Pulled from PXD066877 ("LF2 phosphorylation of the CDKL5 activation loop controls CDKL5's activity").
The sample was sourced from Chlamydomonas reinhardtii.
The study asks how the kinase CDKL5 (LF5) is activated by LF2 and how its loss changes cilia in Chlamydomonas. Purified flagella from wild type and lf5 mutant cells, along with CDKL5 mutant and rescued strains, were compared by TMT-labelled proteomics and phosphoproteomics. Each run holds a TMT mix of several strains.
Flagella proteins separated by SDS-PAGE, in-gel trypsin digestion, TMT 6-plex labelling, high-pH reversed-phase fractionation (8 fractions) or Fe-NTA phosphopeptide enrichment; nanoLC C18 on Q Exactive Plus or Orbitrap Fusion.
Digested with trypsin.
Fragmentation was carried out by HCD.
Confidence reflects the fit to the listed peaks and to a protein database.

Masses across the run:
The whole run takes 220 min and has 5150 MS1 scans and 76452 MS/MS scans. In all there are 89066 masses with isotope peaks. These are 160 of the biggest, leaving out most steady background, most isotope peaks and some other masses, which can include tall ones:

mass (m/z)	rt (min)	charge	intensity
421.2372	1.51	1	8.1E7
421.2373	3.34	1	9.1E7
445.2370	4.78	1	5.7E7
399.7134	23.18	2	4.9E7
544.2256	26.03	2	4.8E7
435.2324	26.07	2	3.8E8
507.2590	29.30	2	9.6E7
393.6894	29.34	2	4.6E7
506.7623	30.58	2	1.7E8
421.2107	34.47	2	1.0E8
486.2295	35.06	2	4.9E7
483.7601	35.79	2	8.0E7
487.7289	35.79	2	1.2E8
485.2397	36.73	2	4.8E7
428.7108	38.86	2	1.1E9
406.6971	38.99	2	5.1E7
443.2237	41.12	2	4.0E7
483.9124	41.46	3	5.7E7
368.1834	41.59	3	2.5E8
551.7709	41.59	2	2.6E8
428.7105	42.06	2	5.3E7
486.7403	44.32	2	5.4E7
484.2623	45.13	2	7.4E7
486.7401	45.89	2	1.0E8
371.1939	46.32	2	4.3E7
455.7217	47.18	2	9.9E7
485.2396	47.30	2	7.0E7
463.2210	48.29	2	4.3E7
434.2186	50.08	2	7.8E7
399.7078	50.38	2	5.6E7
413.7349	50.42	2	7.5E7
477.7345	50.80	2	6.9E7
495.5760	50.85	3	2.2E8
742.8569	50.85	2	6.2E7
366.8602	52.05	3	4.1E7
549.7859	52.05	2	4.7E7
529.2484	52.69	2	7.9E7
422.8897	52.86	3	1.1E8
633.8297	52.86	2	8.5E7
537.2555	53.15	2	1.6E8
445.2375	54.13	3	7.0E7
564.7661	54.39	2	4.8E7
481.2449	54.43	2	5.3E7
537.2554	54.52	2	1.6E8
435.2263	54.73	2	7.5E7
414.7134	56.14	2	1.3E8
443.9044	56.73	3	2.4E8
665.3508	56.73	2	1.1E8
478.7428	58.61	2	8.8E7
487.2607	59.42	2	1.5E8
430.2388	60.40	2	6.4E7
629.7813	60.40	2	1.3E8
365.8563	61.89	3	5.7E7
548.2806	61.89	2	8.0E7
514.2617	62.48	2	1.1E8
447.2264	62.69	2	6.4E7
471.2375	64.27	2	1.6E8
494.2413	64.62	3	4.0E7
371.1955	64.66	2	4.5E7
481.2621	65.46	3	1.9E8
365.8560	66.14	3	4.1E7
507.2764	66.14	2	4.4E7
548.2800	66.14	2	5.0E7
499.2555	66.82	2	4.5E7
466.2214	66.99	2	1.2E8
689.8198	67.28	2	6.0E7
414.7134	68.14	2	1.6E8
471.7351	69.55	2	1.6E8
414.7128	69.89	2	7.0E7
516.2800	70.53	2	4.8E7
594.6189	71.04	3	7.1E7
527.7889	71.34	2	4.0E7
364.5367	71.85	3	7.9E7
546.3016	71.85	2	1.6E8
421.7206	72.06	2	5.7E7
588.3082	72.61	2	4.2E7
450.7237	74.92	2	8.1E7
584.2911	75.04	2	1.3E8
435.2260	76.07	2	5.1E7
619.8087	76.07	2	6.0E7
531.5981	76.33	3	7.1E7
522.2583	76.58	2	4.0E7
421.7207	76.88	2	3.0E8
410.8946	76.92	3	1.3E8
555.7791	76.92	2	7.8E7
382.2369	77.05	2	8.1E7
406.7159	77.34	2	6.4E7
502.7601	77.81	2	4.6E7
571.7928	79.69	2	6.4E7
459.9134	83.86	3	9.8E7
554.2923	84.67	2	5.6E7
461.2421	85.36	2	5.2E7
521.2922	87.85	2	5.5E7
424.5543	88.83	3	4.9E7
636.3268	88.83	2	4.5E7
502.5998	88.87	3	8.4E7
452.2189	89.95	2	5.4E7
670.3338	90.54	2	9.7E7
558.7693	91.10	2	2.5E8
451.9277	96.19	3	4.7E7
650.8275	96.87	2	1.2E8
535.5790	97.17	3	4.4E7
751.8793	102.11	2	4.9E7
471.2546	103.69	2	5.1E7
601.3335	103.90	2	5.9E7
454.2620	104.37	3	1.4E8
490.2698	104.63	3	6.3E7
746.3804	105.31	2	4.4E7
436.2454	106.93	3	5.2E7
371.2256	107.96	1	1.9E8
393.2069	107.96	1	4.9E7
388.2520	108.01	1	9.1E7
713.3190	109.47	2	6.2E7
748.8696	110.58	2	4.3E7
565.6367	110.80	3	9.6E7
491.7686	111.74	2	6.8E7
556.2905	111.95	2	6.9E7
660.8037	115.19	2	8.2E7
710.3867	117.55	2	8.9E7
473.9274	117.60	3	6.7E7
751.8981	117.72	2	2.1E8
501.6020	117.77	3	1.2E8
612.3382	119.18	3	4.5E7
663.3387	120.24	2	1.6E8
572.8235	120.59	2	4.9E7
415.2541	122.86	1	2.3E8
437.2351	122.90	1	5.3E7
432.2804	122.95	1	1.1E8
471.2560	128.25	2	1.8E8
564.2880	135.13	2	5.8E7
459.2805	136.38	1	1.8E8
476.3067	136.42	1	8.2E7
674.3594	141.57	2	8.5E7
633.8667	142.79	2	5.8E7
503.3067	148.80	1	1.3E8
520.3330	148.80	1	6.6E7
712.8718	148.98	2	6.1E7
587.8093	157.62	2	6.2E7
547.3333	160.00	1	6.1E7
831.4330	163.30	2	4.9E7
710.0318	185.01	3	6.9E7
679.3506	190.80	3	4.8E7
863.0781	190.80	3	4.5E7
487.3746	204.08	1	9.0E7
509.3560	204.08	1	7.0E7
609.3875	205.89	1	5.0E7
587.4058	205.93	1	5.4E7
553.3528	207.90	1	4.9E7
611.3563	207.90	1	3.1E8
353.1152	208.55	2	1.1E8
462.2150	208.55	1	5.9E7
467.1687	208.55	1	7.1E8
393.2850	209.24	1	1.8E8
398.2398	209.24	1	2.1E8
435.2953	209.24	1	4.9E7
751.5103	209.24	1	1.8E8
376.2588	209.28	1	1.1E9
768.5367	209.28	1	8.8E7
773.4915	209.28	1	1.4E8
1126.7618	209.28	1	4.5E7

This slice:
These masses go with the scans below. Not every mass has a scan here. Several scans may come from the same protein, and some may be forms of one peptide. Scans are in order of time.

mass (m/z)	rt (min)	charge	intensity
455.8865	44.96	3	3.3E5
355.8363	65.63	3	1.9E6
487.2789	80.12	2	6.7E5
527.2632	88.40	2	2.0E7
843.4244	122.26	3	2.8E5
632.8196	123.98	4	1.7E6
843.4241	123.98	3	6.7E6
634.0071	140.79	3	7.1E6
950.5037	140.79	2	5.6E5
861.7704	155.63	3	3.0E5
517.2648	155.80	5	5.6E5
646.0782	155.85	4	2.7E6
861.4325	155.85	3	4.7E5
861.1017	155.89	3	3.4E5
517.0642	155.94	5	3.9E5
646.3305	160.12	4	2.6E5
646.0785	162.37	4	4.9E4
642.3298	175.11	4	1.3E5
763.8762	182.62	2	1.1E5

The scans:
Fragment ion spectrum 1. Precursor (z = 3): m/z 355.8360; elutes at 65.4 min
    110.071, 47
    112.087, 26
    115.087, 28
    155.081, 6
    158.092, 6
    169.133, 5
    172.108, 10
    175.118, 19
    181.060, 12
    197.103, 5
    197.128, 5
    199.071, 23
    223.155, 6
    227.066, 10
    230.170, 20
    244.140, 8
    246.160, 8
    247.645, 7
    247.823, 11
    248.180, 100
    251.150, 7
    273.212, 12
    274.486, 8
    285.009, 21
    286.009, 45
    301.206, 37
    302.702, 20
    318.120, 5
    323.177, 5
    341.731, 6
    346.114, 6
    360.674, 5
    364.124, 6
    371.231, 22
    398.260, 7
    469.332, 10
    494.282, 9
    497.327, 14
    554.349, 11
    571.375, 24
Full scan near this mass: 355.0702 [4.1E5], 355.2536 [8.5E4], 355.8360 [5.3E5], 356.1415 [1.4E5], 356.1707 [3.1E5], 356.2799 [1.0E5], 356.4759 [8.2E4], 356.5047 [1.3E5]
Matches: no reliable match

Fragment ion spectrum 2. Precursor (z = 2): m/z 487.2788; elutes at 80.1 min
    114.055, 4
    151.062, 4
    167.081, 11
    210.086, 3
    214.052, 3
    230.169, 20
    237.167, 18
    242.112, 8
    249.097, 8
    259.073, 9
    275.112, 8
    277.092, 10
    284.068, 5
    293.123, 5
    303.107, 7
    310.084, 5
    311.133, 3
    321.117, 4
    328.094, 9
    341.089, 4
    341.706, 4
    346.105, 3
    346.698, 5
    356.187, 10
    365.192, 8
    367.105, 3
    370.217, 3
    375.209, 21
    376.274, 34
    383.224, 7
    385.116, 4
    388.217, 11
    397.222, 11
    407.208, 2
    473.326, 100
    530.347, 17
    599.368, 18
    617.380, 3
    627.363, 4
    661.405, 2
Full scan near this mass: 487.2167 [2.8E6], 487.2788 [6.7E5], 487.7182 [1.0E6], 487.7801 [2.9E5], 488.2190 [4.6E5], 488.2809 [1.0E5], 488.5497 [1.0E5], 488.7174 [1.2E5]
Matches: {"[+42.0106]-AQATSPK[+229.1629]": "secure, 99%"}
Ions assigned: b1 114.055 | whole tag 230.169 | b2 242.112 | y1 376.274 | y2 473.326 | y4 661.405

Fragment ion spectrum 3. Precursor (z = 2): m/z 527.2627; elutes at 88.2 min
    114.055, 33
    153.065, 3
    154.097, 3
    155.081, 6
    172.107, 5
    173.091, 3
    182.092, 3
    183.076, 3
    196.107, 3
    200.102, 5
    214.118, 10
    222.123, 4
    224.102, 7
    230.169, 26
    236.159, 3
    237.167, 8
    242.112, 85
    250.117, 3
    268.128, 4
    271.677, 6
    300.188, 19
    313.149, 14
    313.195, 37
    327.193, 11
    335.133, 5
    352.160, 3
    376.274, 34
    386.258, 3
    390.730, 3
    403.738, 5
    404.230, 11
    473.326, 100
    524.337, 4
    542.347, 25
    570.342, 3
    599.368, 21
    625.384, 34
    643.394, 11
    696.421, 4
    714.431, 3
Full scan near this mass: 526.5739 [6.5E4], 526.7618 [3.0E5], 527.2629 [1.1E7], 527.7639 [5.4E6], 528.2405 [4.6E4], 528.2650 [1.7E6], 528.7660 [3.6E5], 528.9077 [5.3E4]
Against scan 2, the neutral mass is about 79.97 Da heavier. Recurring here: scan 2's b1, b2, y1 and y2.
Matches: {"[+42.0106]-AQATS[+79.9663]PK[+229.1629]": "secure, 99%"}
Ions assigned: b1 114.055 | internal AT-H2O 155.081 | internal QA-CO 172.107 | internal AT 173.091 | internal QA 200.102 | a2 214.118 | b2-H2O 224.102 | whole tag 230.169 | b2 242.112 | b3 313.149 | y1 376.274 | y2 473.326 | y3-H3PO4 542.347 | y4-H3PO4 643.394 | y5-H3PO4 714.431

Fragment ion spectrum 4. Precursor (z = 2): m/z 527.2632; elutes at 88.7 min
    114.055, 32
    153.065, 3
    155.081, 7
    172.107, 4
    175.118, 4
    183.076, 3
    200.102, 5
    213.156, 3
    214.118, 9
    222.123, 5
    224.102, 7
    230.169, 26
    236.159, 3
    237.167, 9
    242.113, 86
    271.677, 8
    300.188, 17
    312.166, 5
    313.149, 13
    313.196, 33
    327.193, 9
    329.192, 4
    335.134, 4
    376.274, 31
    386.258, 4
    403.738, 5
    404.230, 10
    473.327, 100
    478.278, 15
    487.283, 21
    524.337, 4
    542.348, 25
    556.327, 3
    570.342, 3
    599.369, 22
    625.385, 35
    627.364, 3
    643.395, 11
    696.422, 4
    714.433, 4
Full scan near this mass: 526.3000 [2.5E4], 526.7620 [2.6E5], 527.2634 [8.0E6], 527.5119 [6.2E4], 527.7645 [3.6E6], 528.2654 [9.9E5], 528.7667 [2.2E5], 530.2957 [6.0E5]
Same precursor as scan 3. Recurring here: scan 3's b1, b2, b3, y1 and y2.
Matches: {"[+42.0106]-AQATS[+79.9663]PK[+229.1629]": "secure, 99%"}
Ions assigned: b1 114.055 | internal QA-CO 172.107 | internal QA 200.102 | a2 214.118 | b2-H2O 224.102 | whole tag 230.169 | b2 242.113 | b3 313.149 | y1 376.274 | y2 473.327 | y3-H3PO4 542.348 | y4-H3PO4 643.395 | y5-H3PO4 714.433

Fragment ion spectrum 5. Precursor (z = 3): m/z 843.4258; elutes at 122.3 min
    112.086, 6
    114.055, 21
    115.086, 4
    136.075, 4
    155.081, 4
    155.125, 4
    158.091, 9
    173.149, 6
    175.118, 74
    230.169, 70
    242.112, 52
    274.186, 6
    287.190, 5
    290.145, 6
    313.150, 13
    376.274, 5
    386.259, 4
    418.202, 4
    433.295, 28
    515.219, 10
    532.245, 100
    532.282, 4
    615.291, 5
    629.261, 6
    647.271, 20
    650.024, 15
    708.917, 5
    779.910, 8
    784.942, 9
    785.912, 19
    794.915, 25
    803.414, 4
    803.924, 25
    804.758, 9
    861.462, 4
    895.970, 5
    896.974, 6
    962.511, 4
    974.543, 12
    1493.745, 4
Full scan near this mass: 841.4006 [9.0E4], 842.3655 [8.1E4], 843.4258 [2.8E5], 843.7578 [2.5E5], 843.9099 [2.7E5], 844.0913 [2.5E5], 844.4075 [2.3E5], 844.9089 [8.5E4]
Relative to scan 4, this peptide measures about 1474.74 Da heavier. Shared peaks include scan 4's b1, b2 and b3.
Matches: {"[+42.0106]-AQATS[+79.9663]PK[+229.1629]GPATYK[+229.1629]DNQDR": "probable, 90%", "[+42.0106]-AQAT[+79.9663]SPK[+229.1629]GPATYK[+229.1629]DNQDR": "outside chance, 5%"}
The fragments leave the site open.
Ions assigned, taking the likeliest candidate: immonium R-NH3 112.086 | b1 114.055 | immonium Y 136.075 | internal GP 155.081 | y1-NH3 158.091 | y1 175.118 | whole tag 230.169 | b2 242.112 | y2 290.145 | b3 313.150 | y3 418.202 | y4-NH3 515.219 | y4 532.245 | y5-H2O 629.261 | y5 647.271 | y11 1493.745

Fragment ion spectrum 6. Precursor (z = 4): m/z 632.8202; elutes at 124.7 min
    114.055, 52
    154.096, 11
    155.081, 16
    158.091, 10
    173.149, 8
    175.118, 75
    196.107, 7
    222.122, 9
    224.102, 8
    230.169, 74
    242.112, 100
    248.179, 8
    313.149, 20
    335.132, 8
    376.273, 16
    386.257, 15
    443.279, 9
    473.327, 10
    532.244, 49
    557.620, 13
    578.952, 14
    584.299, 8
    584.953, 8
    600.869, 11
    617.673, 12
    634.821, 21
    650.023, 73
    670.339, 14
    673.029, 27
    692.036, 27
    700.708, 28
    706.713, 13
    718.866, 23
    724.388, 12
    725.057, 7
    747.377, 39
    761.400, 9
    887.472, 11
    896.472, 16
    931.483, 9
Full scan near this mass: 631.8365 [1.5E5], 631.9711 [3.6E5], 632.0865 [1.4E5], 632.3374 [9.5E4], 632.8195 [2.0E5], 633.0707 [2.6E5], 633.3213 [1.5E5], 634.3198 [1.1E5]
The same neutral mass as scan 5, in a different charge state, but 2 min later. The peaks in common include scan 5's b1, b2, b3, y1 and y4.
Matches: {"[+42.0106]-AQATS[+79.9663]PK[+229.1629]GPATYK[+229.1629]DNQDR": "probable, 90%", "[+42.0106]-AQAT[+79.9663]SPK[+229.1629]GPATYK[+229.1629]DNQDR": "outside chance, 10%"}
The fragments leave the site open.
Ions assigned, taking the likeliest candidate: b1 114.055 | internal GP 155.081 | y1-NH3 158.091 | y1 175.118 | b2-H2O 224.102 | whole tag 230.169 | b2 242.112 | b3 313.149 | y4 532.244 | y7^2 584.299 | y12^3 617.673 | y8^2 634.821 | y13^3 650.023 | y9^2 670.339 | y10^2 718.866 | y11^2 747.377

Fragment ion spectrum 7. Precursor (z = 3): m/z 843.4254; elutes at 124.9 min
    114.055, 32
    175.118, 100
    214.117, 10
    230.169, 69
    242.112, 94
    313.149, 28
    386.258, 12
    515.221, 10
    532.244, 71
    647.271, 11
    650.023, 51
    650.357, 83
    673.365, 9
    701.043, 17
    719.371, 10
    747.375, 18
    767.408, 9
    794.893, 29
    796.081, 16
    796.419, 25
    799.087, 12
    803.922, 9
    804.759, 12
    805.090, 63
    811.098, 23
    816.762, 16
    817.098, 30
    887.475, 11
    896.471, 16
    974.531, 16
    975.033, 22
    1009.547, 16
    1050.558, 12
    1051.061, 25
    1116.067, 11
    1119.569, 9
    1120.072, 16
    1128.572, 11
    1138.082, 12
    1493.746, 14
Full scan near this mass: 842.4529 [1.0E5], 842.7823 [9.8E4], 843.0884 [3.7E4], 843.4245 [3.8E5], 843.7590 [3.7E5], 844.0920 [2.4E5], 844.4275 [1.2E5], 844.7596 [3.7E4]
The same precursor as scan 5, but 3 min later. The peaks in common include scan 5's b1, b2, b3, y1, y4, y5 and y11.
Matches: {"[+42.0106]-AQATS[+79.9663]PK[+229.1629]GPATYK[+229.1629]DNQDR": "probable, 90%", "[+42.0106]-AQAT[+79.9663]SPK[+229.1629]GPATYK[+229.1629]DNQDR": "outside chance, 5%"}
The fragments leave the site open.
Ions assigned, taking the likeliest candidate: b1 114.055 | y1 175.118 | a2 214.117 | whole tag 230.169 | b2 242.112 | b3 313.149 | y4-NH3 515.221 | y4 532.244 | y5 647.271 | y11^2 747.375 | y13^2 974.531 | y13^2 iso1 975.033 | b17-H3PO4^2 1128.572 | y11 1493.746

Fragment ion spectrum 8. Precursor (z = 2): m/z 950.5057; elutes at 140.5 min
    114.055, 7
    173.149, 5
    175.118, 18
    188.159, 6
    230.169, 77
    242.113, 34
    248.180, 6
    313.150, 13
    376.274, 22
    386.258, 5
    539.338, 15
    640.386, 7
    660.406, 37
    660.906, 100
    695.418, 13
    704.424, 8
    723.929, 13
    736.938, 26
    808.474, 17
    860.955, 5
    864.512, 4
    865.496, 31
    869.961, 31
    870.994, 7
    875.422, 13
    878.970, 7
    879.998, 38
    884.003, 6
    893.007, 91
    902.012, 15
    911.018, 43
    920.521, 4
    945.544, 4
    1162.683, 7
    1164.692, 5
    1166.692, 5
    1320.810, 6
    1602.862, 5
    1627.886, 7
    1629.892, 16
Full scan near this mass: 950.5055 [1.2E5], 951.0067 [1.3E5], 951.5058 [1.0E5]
Compared with scan 6, this peptide measures about 628.25 Da lighter. The peaks in common include that scan's b1, b2 and b3.
Matches: {"[+42.0106]-AQATS[+79.9663]PK[+229.1629]GPATYK[+229.1629]": "probable, 90%", "[+42.0106]-AQAT[+79.9663]SPK[+229.1629]GPATYK[+229.1629]": "outside chance, 10%"}
The fragments leave the site open.
Ions assigned, taking the likeliest candidate: b1 114.055 | whole tag 230.169 | b2 242.113 | b3 313.150 | y1 376.274 | y2 539.338 | y3 640.386 | y8^2 660.406 | y5 808.474 | y6 865.496

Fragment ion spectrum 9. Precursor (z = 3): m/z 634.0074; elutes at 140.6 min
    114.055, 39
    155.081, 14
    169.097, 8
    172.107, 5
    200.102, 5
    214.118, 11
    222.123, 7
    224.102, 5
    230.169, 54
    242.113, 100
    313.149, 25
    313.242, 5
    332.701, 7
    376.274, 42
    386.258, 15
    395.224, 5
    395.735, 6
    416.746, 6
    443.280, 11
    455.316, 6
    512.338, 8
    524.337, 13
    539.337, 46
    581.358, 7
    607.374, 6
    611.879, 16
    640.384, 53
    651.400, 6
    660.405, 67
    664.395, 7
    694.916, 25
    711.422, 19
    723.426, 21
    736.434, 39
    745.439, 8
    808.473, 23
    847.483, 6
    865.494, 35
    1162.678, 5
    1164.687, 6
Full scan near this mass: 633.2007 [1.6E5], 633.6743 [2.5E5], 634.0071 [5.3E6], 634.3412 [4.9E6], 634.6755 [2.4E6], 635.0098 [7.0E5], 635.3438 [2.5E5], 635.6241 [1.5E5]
The same neutral mass as scan 8, at another charge and at about the same time. Recurring here: scan 8's b2, b3, y1, y2, y3, y5, y6 and y8^2.
Matches: {"[+42.0106]-AQATS[+79.9663]PK[+229.1629]GPATYK[+229.1629]": "secure, 98%"}
Ions assigned: b1 114.055 | internal GP 155.081 | internal PA 169.097 | internal QA-CO 172.107 | internal QA 200.102 | a2 214.118 | b2-H2O 224.102 | whole tag 230.169 | b2 242.113 | b3 313.149 | y1 376.274 | y5-H2O^2 395.735 | internal PK[+229.1629] 455.316 | internal PK[+229.1629]G 512.338 | y2 539.337 | y7^2 611.879 | y3 640.384 | y8-H2O^2 651.400 | y8^2 660.405 | y9-H3PO4^2 694.916 | y4 711.422 | y10-H3PO4^2 745.439 | y5 808.473 | y6-H2O 847.483 | y6 865.494

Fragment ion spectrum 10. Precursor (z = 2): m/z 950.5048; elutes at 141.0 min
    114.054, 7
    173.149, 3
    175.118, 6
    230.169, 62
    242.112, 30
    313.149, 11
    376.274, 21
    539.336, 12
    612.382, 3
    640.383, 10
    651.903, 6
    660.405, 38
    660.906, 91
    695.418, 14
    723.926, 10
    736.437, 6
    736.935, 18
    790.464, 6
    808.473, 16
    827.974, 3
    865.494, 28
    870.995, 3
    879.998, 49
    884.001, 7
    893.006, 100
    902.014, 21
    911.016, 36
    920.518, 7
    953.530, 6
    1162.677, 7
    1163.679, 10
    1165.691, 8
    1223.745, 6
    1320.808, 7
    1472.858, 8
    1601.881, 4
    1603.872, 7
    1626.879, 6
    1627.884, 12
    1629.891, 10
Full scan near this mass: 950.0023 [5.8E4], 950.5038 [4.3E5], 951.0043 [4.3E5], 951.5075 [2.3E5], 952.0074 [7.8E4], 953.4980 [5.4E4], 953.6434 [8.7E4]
The same precursor as scan 8. The peaks in common include that scan's b2, b3, y1, y2, y3, y5, y6 and y8^2.
Matches: {"[+42.0106]-AQATS[+79.9663]PK[+229.1629]GPATYK[+229.1629]": "probable, 90%", "[+42.0106]-AQAT[+79.9663]SPK[+229.1629]GPATYK[+229.1629]": "outside chance, 10%"}
The fragments leave the site open.
Ions assigned, taking the likeliest candidate: b1 114.054 | whole tag 230.169 | b2 242.112 | b3 313.149 | y1 376.274 | y2 539.336 | y3 640.383 | y8^2 660.405 | y5-H2O 790.464 | y5 808.473 | y6 865.494

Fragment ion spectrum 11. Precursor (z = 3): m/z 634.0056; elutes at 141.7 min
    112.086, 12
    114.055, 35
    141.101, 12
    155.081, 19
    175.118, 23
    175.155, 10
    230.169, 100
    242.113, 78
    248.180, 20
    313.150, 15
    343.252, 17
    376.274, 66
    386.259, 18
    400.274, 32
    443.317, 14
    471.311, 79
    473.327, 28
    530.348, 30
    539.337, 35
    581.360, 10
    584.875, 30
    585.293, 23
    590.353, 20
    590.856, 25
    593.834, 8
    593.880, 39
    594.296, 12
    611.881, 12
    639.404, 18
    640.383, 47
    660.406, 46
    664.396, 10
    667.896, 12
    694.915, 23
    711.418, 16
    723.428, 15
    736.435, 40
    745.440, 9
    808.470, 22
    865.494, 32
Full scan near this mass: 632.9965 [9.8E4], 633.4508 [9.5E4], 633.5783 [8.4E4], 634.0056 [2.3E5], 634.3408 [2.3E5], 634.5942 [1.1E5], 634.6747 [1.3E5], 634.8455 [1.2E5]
The same neutral mass as scan 10, at another charge. Shared peaks include scan 10's b2, b3, y1, y2, y3, y5, y6 and y8^2.
Matches: {"[+42.0106]-AQATS[+79.9663]PK[+229.1629]GPATYK[+229.1629]": "secure, 98%"}
Ions assigned: b1 114.055 | whole tag 230.169 | b2 242.113 | b3 313.150 | y1 376.274 | y2 539.337 | y7^2 611.881 | y3 640.383 | y8^2 660.406 | y9-H3PO4^2 694.915 | y4 711.418 | y10-H3PO4^2 745.440 | y5 808.470 | y6 865.494

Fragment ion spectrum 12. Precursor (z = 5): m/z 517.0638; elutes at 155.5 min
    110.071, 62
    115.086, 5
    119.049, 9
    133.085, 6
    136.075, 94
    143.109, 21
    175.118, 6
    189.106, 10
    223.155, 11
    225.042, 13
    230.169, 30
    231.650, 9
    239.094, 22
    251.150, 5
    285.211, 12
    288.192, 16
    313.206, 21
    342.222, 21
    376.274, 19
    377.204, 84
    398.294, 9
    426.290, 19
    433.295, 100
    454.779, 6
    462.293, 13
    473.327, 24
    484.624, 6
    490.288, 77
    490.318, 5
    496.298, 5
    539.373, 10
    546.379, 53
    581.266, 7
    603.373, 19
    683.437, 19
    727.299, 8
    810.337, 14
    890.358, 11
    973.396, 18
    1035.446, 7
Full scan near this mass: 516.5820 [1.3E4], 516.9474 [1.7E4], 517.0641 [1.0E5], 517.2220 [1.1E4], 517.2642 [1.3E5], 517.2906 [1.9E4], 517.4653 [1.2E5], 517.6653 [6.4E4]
Matches: {"[+229.1629]-M[+15.9949]LIYGGDERPDT[+79.9663]PQHIGK[+229.1629]": "probable, 95%"}
Ions assigned: immonium H 110.071 | immonium Y 136.075 | internal HI-CO 223.155 | whole tag 230.169 | internal HI 251.150 | y4^2 342.222 | y1 376.274 | b1 377.204 | b2-CH4SO 426.290 | y2 433.295 | y6^2 454.779 | a2 462.293 | b2 490.288 | y7-H3PO4^2 496.298 | b3-CH4SO 539.373 | y3 546.379 | b3 603.373 | y4 683.437

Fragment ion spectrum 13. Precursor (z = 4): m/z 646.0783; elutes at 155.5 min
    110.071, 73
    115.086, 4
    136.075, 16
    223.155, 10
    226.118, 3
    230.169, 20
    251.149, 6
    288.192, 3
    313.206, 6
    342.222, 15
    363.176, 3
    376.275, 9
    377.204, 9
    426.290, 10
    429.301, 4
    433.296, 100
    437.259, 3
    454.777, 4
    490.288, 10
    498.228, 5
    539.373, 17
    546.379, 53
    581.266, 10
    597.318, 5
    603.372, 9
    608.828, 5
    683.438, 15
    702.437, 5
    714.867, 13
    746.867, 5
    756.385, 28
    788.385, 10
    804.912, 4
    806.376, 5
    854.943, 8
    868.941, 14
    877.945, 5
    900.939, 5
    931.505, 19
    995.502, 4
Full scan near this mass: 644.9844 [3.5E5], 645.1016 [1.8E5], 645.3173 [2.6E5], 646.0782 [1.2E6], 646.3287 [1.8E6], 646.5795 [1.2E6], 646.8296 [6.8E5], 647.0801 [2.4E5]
The same neutral mass as scan 12, at another charge and at about the same time. Recurring here: that scan's b2, b3, y1, y2, y3, y4, y4^2 and y6^2.
Matches: {"[+229.1629]-M[+15.9949]LIYGGDERPDT[+79.9663]PQHIGK[+229.1629]": "secure, 99%"}
Ions assigned: immonium H 110.071 | immonium Y 136.075 | internal HI-CO 223.155 | internal PQ 226.118 | whole tag 230.169 | internal HI 251.149 | y4^2 342.222 | internal PQH 363.176 | y1 376.275 | b1 377.204 | b2-CH4SO 426.290 | y2 433.296 | y6^2 454.777 | b2 490.288 | internal DERP 498.228 | b3-CH4SO 539.373 | y3 546.379 | b3 603.372 | y4 683.438 | b4-CH4SO 702.437 | b11^2 746.867 | b12-H3PO4^2 788.385 | b14-H3PO4^2 900.939 | b7-CH4SO 931.505 | b7 995.502

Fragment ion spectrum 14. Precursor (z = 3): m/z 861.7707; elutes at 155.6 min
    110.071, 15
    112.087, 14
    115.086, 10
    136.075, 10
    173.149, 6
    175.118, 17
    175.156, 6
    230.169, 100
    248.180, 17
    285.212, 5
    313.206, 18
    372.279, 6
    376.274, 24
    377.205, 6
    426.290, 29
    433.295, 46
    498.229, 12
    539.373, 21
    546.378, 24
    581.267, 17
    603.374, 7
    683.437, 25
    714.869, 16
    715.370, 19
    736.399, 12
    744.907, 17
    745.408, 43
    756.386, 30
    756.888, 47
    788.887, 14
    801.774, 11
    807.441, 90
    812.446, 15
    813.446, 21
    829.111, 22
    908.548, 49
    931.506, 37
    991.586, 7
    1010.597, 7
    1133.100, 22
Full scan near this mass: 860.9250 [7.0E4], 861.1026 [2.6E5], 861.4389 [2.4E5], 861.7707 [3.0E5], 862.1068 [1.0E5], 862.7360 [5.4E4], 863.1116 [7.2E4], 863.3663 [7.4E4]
Matches: {"[+229.1629]-M[+15.9949]LIYGGDERPDT[+79.9663]PQHIGK[+229.1629] as its M+2 isotope": "probable, 95%"}
Ions assigned: immonium H 110.071 | immonium R-NH3 112.087 | immonium Y 136.075 | whole tag 230.169 | y1 376.274 | b1 377.205 | b2-CH4SO 426.290 | y2 433.295 | internal DERP 498.229 | b3-CH4SO 539.373 | y3 546.378 | b3 603.374 | y4 683.437 | y11-H3PO4^2 744.907 | y11-H3PO4^2 iso1 745.408 | y6 908.548 | b7-CH4SO 931.506 | y7-H3PO4 991.586

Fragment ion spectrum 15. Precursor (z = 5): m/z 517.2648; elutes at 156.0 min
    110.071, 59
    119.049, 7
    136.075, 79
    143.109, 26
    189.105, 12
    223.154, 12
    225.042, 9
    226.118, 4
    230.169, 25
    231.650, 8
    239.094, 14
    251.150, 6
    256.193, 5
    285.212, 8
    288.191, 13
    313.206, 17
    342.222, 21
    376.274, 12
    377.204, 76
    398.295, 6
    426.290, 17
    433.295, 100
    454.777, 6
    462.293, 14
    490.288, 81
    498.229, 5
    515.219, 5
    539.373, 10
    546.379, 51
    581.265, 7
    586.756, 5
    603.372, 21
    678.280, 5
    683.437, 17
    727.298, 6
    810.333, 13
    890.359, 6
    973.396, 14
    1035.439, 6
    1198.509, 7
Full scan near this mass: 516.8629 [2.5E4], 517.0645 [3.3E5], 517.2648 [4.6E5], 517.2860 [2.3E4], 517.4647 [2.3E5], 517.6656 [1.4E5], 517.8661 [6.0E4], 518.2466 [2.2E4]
Matches: {"[+229.1629]-M[+15.9949]LIYGGDERPDT[+79.9663]PQHIGK[+229.1629] as its M+1 isotope": "favoured, 65%", "[+229.1629]-M[+15.9949]LIY[+79.9663]GGDERPDTPQHIGK[+229.1629] as its M+1 isotope": "outside chance, 25%"}
The fragments leave the site open.
Ions assigned, taking the likeliest candidate: immonium H 110.071 | immonium Y 136.075 | internal HI-CO 223.154 | internal PQ 226.118 | whole tag 230.169 | internal HI 251.150 | y4^2 342.222 | y1 376.274 | b1 377.204 | b2-CH4SO 426.290 | y2 433.295 | y6^2 454.777 | a2 462.293 | b2 490.288 | internal DERP 498.229 | b3-CH4SO 539.373 | y3 546.379 | b3 603.372 | y4 683.437

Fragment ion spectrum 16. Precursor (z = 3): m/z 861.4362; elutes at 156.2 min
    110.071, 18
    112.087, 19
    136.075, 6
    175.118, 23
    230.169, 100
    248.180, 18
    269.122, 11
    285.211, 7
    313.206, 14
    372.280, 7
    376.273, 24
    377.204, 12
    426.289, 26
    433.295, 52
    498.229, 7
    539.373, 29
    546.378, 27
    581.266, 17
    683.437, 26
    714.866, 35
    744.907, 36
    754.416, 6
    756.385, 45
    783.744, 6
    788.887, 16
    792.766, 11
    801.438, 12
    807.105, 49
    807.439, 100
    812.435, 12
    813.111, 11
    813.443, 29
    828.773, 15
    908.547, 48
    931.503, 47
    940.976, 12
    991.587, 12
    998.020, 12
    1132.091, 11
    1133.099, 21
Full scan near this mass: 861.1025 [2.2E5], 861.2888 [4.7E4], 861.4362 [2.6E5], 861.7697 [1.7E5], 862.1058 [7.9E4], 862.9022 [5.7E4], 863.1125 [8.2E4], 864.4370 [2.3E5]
Matches: {"[+229.1629]-M[+15.9949]LIYGGDERPDT[+79.9663]PQHIGK[+229.1629] as its M+1 isotope": "probable, 90%"}
Ions assigned: immonium H 110.071 | immonium R-NH3 112.087 | immonium Y 136.075 | whole tag 230.169 | y1 376.273 | b1 377.204 | b2-CH4SO 426.289 | y2 433.295 | internal DERP 498.229 | b3-CH4SO 539.373 | y3 546.378 | y4 683.437 | y11-H3PO4^2 744.907 | y6 908.547 | b7-CH4SO 931.503 | y15-H3PO4^2 940.976 | y7-H3PO4 991.587

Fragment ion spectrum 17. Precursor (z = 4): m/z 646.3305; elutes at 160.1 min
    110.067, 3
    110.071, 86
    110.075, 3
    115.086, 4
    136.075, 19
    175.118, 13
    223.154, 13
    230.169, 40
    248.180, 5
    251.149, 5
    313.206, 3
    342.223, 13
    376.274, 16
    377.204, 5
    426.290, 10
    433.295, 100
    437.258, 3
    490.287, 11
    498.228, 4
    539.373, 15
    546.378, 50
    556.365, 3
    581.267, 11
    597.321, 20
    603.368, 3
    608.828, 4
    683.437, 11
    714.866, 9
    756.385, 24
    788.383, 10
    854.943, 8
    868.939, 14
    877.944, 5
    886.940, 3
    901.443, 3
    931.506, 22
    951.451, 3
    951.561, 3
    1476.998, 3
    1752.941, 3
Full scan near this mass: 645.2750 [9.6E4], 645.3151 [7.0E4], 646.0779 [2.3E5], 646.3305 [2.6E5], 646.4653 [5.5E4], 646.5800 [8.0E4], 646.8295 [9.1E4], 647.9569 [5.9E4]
Matches: {"[+229.1629]-M[+15.9949]LIYGGDERPDT[+79.9663]PQHIGK[+229.1629] as its M+1 isotope": "probable, 85%"}
Ions assigned: immonium H 110.071 | immonium Y 136.075 | internal HI-CO 223.154 | whole tag 230.169 | internal HI 251.149 | y4^2 342.223 | y1 376.274 | b1 377.204 | b2-CH4SO 426.290 | y2 433.295 | b2 490.287 | internal DERP 498.228 | b3-CH4SO 539.373 | y3 546.378 | b3 603.368 | y4 683.437 | b12-H3PO4^2 788.383 | b7-CH4SO 931.506

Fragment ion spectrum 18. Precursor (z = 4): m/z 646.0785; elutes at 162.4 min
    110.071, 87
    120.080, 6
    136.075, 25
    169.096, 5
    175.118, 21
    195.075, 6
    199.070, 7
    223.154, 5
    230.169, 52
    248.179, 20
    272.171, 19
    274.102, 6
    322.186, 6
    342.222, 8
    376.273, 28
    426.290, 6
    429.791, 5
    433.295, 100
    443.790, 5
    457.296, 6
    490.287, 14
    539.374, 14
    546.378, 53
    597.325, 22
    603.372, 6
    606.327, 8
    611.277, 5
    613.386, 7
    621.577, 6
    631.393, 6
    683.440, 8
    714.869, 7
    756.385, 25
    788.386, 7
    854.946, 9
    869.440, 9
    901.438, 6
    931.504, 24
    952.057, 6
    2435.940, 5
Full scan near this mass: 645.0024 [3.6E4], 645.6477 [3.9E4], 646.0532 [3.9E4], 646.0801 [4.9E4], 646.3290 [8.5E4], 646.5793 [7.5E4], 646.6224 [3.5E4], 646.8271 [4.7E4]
The same precursor as scan 13, but 7 min later. The peaks in common include that scan's b2, b3, y1, y2, y3, y4 and y4^2.
Matches: {"[+229.1629]-M[+15.9949]LIYGGDERPDT[+79.9663]PQHIGK[+229.1629]": "probable, 85%"}
Ions assigned: immonium H 110.071 | immonium Y 136.075 | whole tag 230.169 | y4^2 342.222 | y1 376.273 | b2-CH4SO 426.290 | y2 433.295 | b2 490.287 | b3-CH4SO 539.374 | y3 546.378 | b3 603.372 | parent-H3PO4^4 621.577 | y4 683.440 | b12-H3PO4^2 788.386 | b7-CH4SO 931.504

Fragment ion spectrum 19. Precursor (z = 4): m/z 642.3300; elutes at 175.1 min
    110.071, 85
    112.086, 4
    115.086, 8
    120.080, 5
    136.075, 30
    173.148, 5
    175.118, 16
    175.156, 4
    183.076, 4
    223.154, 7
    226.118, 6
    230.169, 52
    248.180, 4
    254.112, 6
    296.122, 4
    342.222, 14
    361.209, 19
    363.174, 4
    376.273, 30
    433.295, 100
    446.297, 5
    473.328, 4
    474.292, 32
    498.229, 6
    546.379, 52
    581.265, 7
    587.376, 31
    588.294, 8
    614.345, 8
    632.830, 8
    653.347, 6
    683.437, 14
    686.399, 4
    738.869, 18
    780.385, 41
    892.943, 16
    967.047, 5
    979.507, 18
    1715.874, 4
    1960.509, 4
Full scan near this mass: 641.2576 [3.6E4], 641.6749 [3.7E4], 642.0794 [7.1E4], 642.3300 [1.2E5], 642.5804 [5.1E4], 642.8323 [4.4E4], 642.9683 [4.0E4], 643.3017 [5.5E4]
Matches: {"[+229.1629]-MLIYGGDERPDT[+79.9663]PQHIGK[+229.1629] as its M+1 isotope": "secure, 99%"}
Ions assigned: immonium H 110.071 | immonium R-NH3 112.086 | immonium Y 136.075 | internal PQ 226.118 | whole tag 230.169 | y4^2 342.222 | b1 361.209 | internal PQH 363.174 | y1 376.273 | y2 433.295 | a2 446.297 | b2 474.292 | internal DERP 498.229 | y3 546.379 | b3 587.376 | b9^2 632.830 | y4 683.437 | b11^2 738.869 | b12-H3PO4^2 780.385 | b14-H3PO4^2 892.943 | b7 979.507

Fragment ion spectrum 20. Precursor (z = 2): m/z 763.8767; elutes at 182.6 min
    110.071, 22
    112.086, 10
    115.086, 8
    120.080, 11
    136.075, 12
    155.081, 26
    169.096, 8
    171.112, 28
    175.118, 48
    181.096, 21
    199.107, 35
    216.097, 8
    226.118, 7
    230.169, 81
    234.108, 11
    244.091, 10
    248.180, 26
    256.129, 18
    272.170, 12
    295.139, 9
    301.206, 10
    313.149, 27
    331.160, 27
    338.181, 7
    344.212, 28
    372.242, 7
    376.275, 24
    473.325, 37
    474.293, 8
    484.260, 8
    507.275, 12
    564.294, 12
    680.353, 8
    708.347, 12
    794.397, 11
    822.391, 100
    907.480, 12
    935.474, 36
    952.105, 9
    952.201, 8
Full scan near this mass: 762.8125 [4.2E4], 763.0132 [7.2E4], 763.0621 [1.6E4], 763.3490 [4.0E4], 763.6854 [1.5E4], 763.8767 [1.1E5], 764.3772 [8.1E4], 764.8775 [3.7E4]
Matches: {"[+229.1629]-NYGGSNIFGGPTN": "secure, 99%"}
Ions assigned: immonium F 120.080 | immonium Y 136.075 | y2-H2O 216.097 | whole tag 230.169 | y2 234.108 | internal GPT 256.129 | y3-H2O 313.149 | y3 331.160 | b1 344.212 | b2 507.275 | b3 564.294 | a5 680.353 | b5 708.347 | a6 794.397 | b6 822.391 | a7 907.480 | b7 935.474

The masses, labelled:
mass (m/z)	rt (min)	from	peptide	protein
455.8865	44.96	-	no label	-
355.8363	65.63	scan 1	no label	-
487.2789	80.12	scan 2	[+42.0106]-AQATSPK[+229.1629]	Uncharacterized protein (A0A2K3DGZ5)
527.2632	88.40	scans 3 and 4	[+42.0106]-AQATS[+79.9663]PK[+229.1629]	Uncharacterized protein (A0A2K3DGZ5)
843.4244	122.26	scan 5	[+42.0106]-AQATS[+79.9663]PK[+229.1629]GPATYK[+229.1629]DNQDR (site uncertain)	Uncharacterized protein (A0A2K3DGZ5)
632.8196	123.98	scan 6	[+42.0106]-AQATS[+79.9663]PK[+229.1629]GPATYK[+229.1629]DNQDR (site uncertain)	Uncharacterized protein (A0A2K3DGZ5)
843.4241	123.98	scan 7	[+42.0106]-AQATS[+79.9663]PK[+229.1629]GPATYK[+229.1629]DNQDR (site uncertain)	Uncharacterized protein (A0A2K3DGZ5)
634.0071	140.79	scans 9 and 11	[+42.0106]-AQATS[+79.9663]PK[+229.1629]GPATYK[+229.1629]	Uncharacterized protein (A0A2K3DGZ5)
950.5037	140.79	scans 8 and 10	[+42.0106]-AQATS[+79.9663]PK[+229.1629]GPATYK[+229.1629] (site uncertain)	Uncharacterized protein (A0A2K3DGZ5)
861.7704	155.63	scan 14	[+229.1629]-M[+15.9949]LIYGGDERPDT[+79.9663]PQHIGK[+229.1629] as its M+2 isotope	Uncharacterized protein (A0A2K3DGZ5)
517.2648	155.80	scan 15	[+229.1629]-M[+15.9949]LIYGGDERPDT[+79.9663]PQHIGK[+229.1629] as its M+1 isotope (site uncertain)	Uncharacterized protein (A0A2K3DGZ5)
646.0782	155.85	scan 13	[+229.1629]-M[+15.9949]LIYGGDERPDT[+79.9663]PQHIGK[+229.1629]	Uncharacterized protein (A0A2K3DGZ5)
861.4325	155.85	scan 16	[+229.1629]-M[+15.9949]LIYGGDERPDT[+79.9663]PQHIGK[+229.1629] as its M+1 isotope	Uncharacterized protein (A0A2K3DGZ5)
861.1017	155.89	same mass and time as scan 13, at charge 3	[+229.1629]-M[+15.9949]LIYGGDERPDT[+79.9663]PQHIGK[+229.1629]	Uncharacterized protein (A0A2K3DGZ5)
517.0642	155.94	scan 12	[+229.1629]-M[+15.9949]LIYGGDERPDT[+79.9663]PQHIGK[+229.1629]	Uncharacterized protein (A0A2K3DGZ5)
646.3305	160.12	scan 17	[+229.1629]-M[+15.9949]LIYGGDERPDT[+79.9663]PQHIGK[+229.1629] as its M+1 isotope	Uncharacterized protein (A0A2K3DGZ5)
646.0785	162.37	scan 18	[+229.1629]-M[+15.9949]LIYGGDERPDT[+79.9663]PQHIGK[+229.1629]	Uncharacterized protein (A0A2K3DGZ5)
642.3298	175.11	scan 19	[+229.1629]-MLIYGGDERPDT[+79.9663]PQHIGK[+229.1629] as its M+1 isotope	Uncharacterized protein (A0A2K3DGZ5)
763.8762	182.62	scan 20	[+229.1629]-NYGGSNIFGGPTN	Uncharacterized protein (A0A2K3DGZ5)

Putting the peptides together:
- Scans 2, 3, 4, 5, 6, 7, 8, 9, 10, 11, 12, 13, 14, 15, 16, 17, 18, 19 and 20: 5 peptides of Uncharacterized protein (CHLRE_08g367550v5, A0A2K3DGZ5). These scans cover residues 2-19, 27-44 and 115-127 of its 127 residues.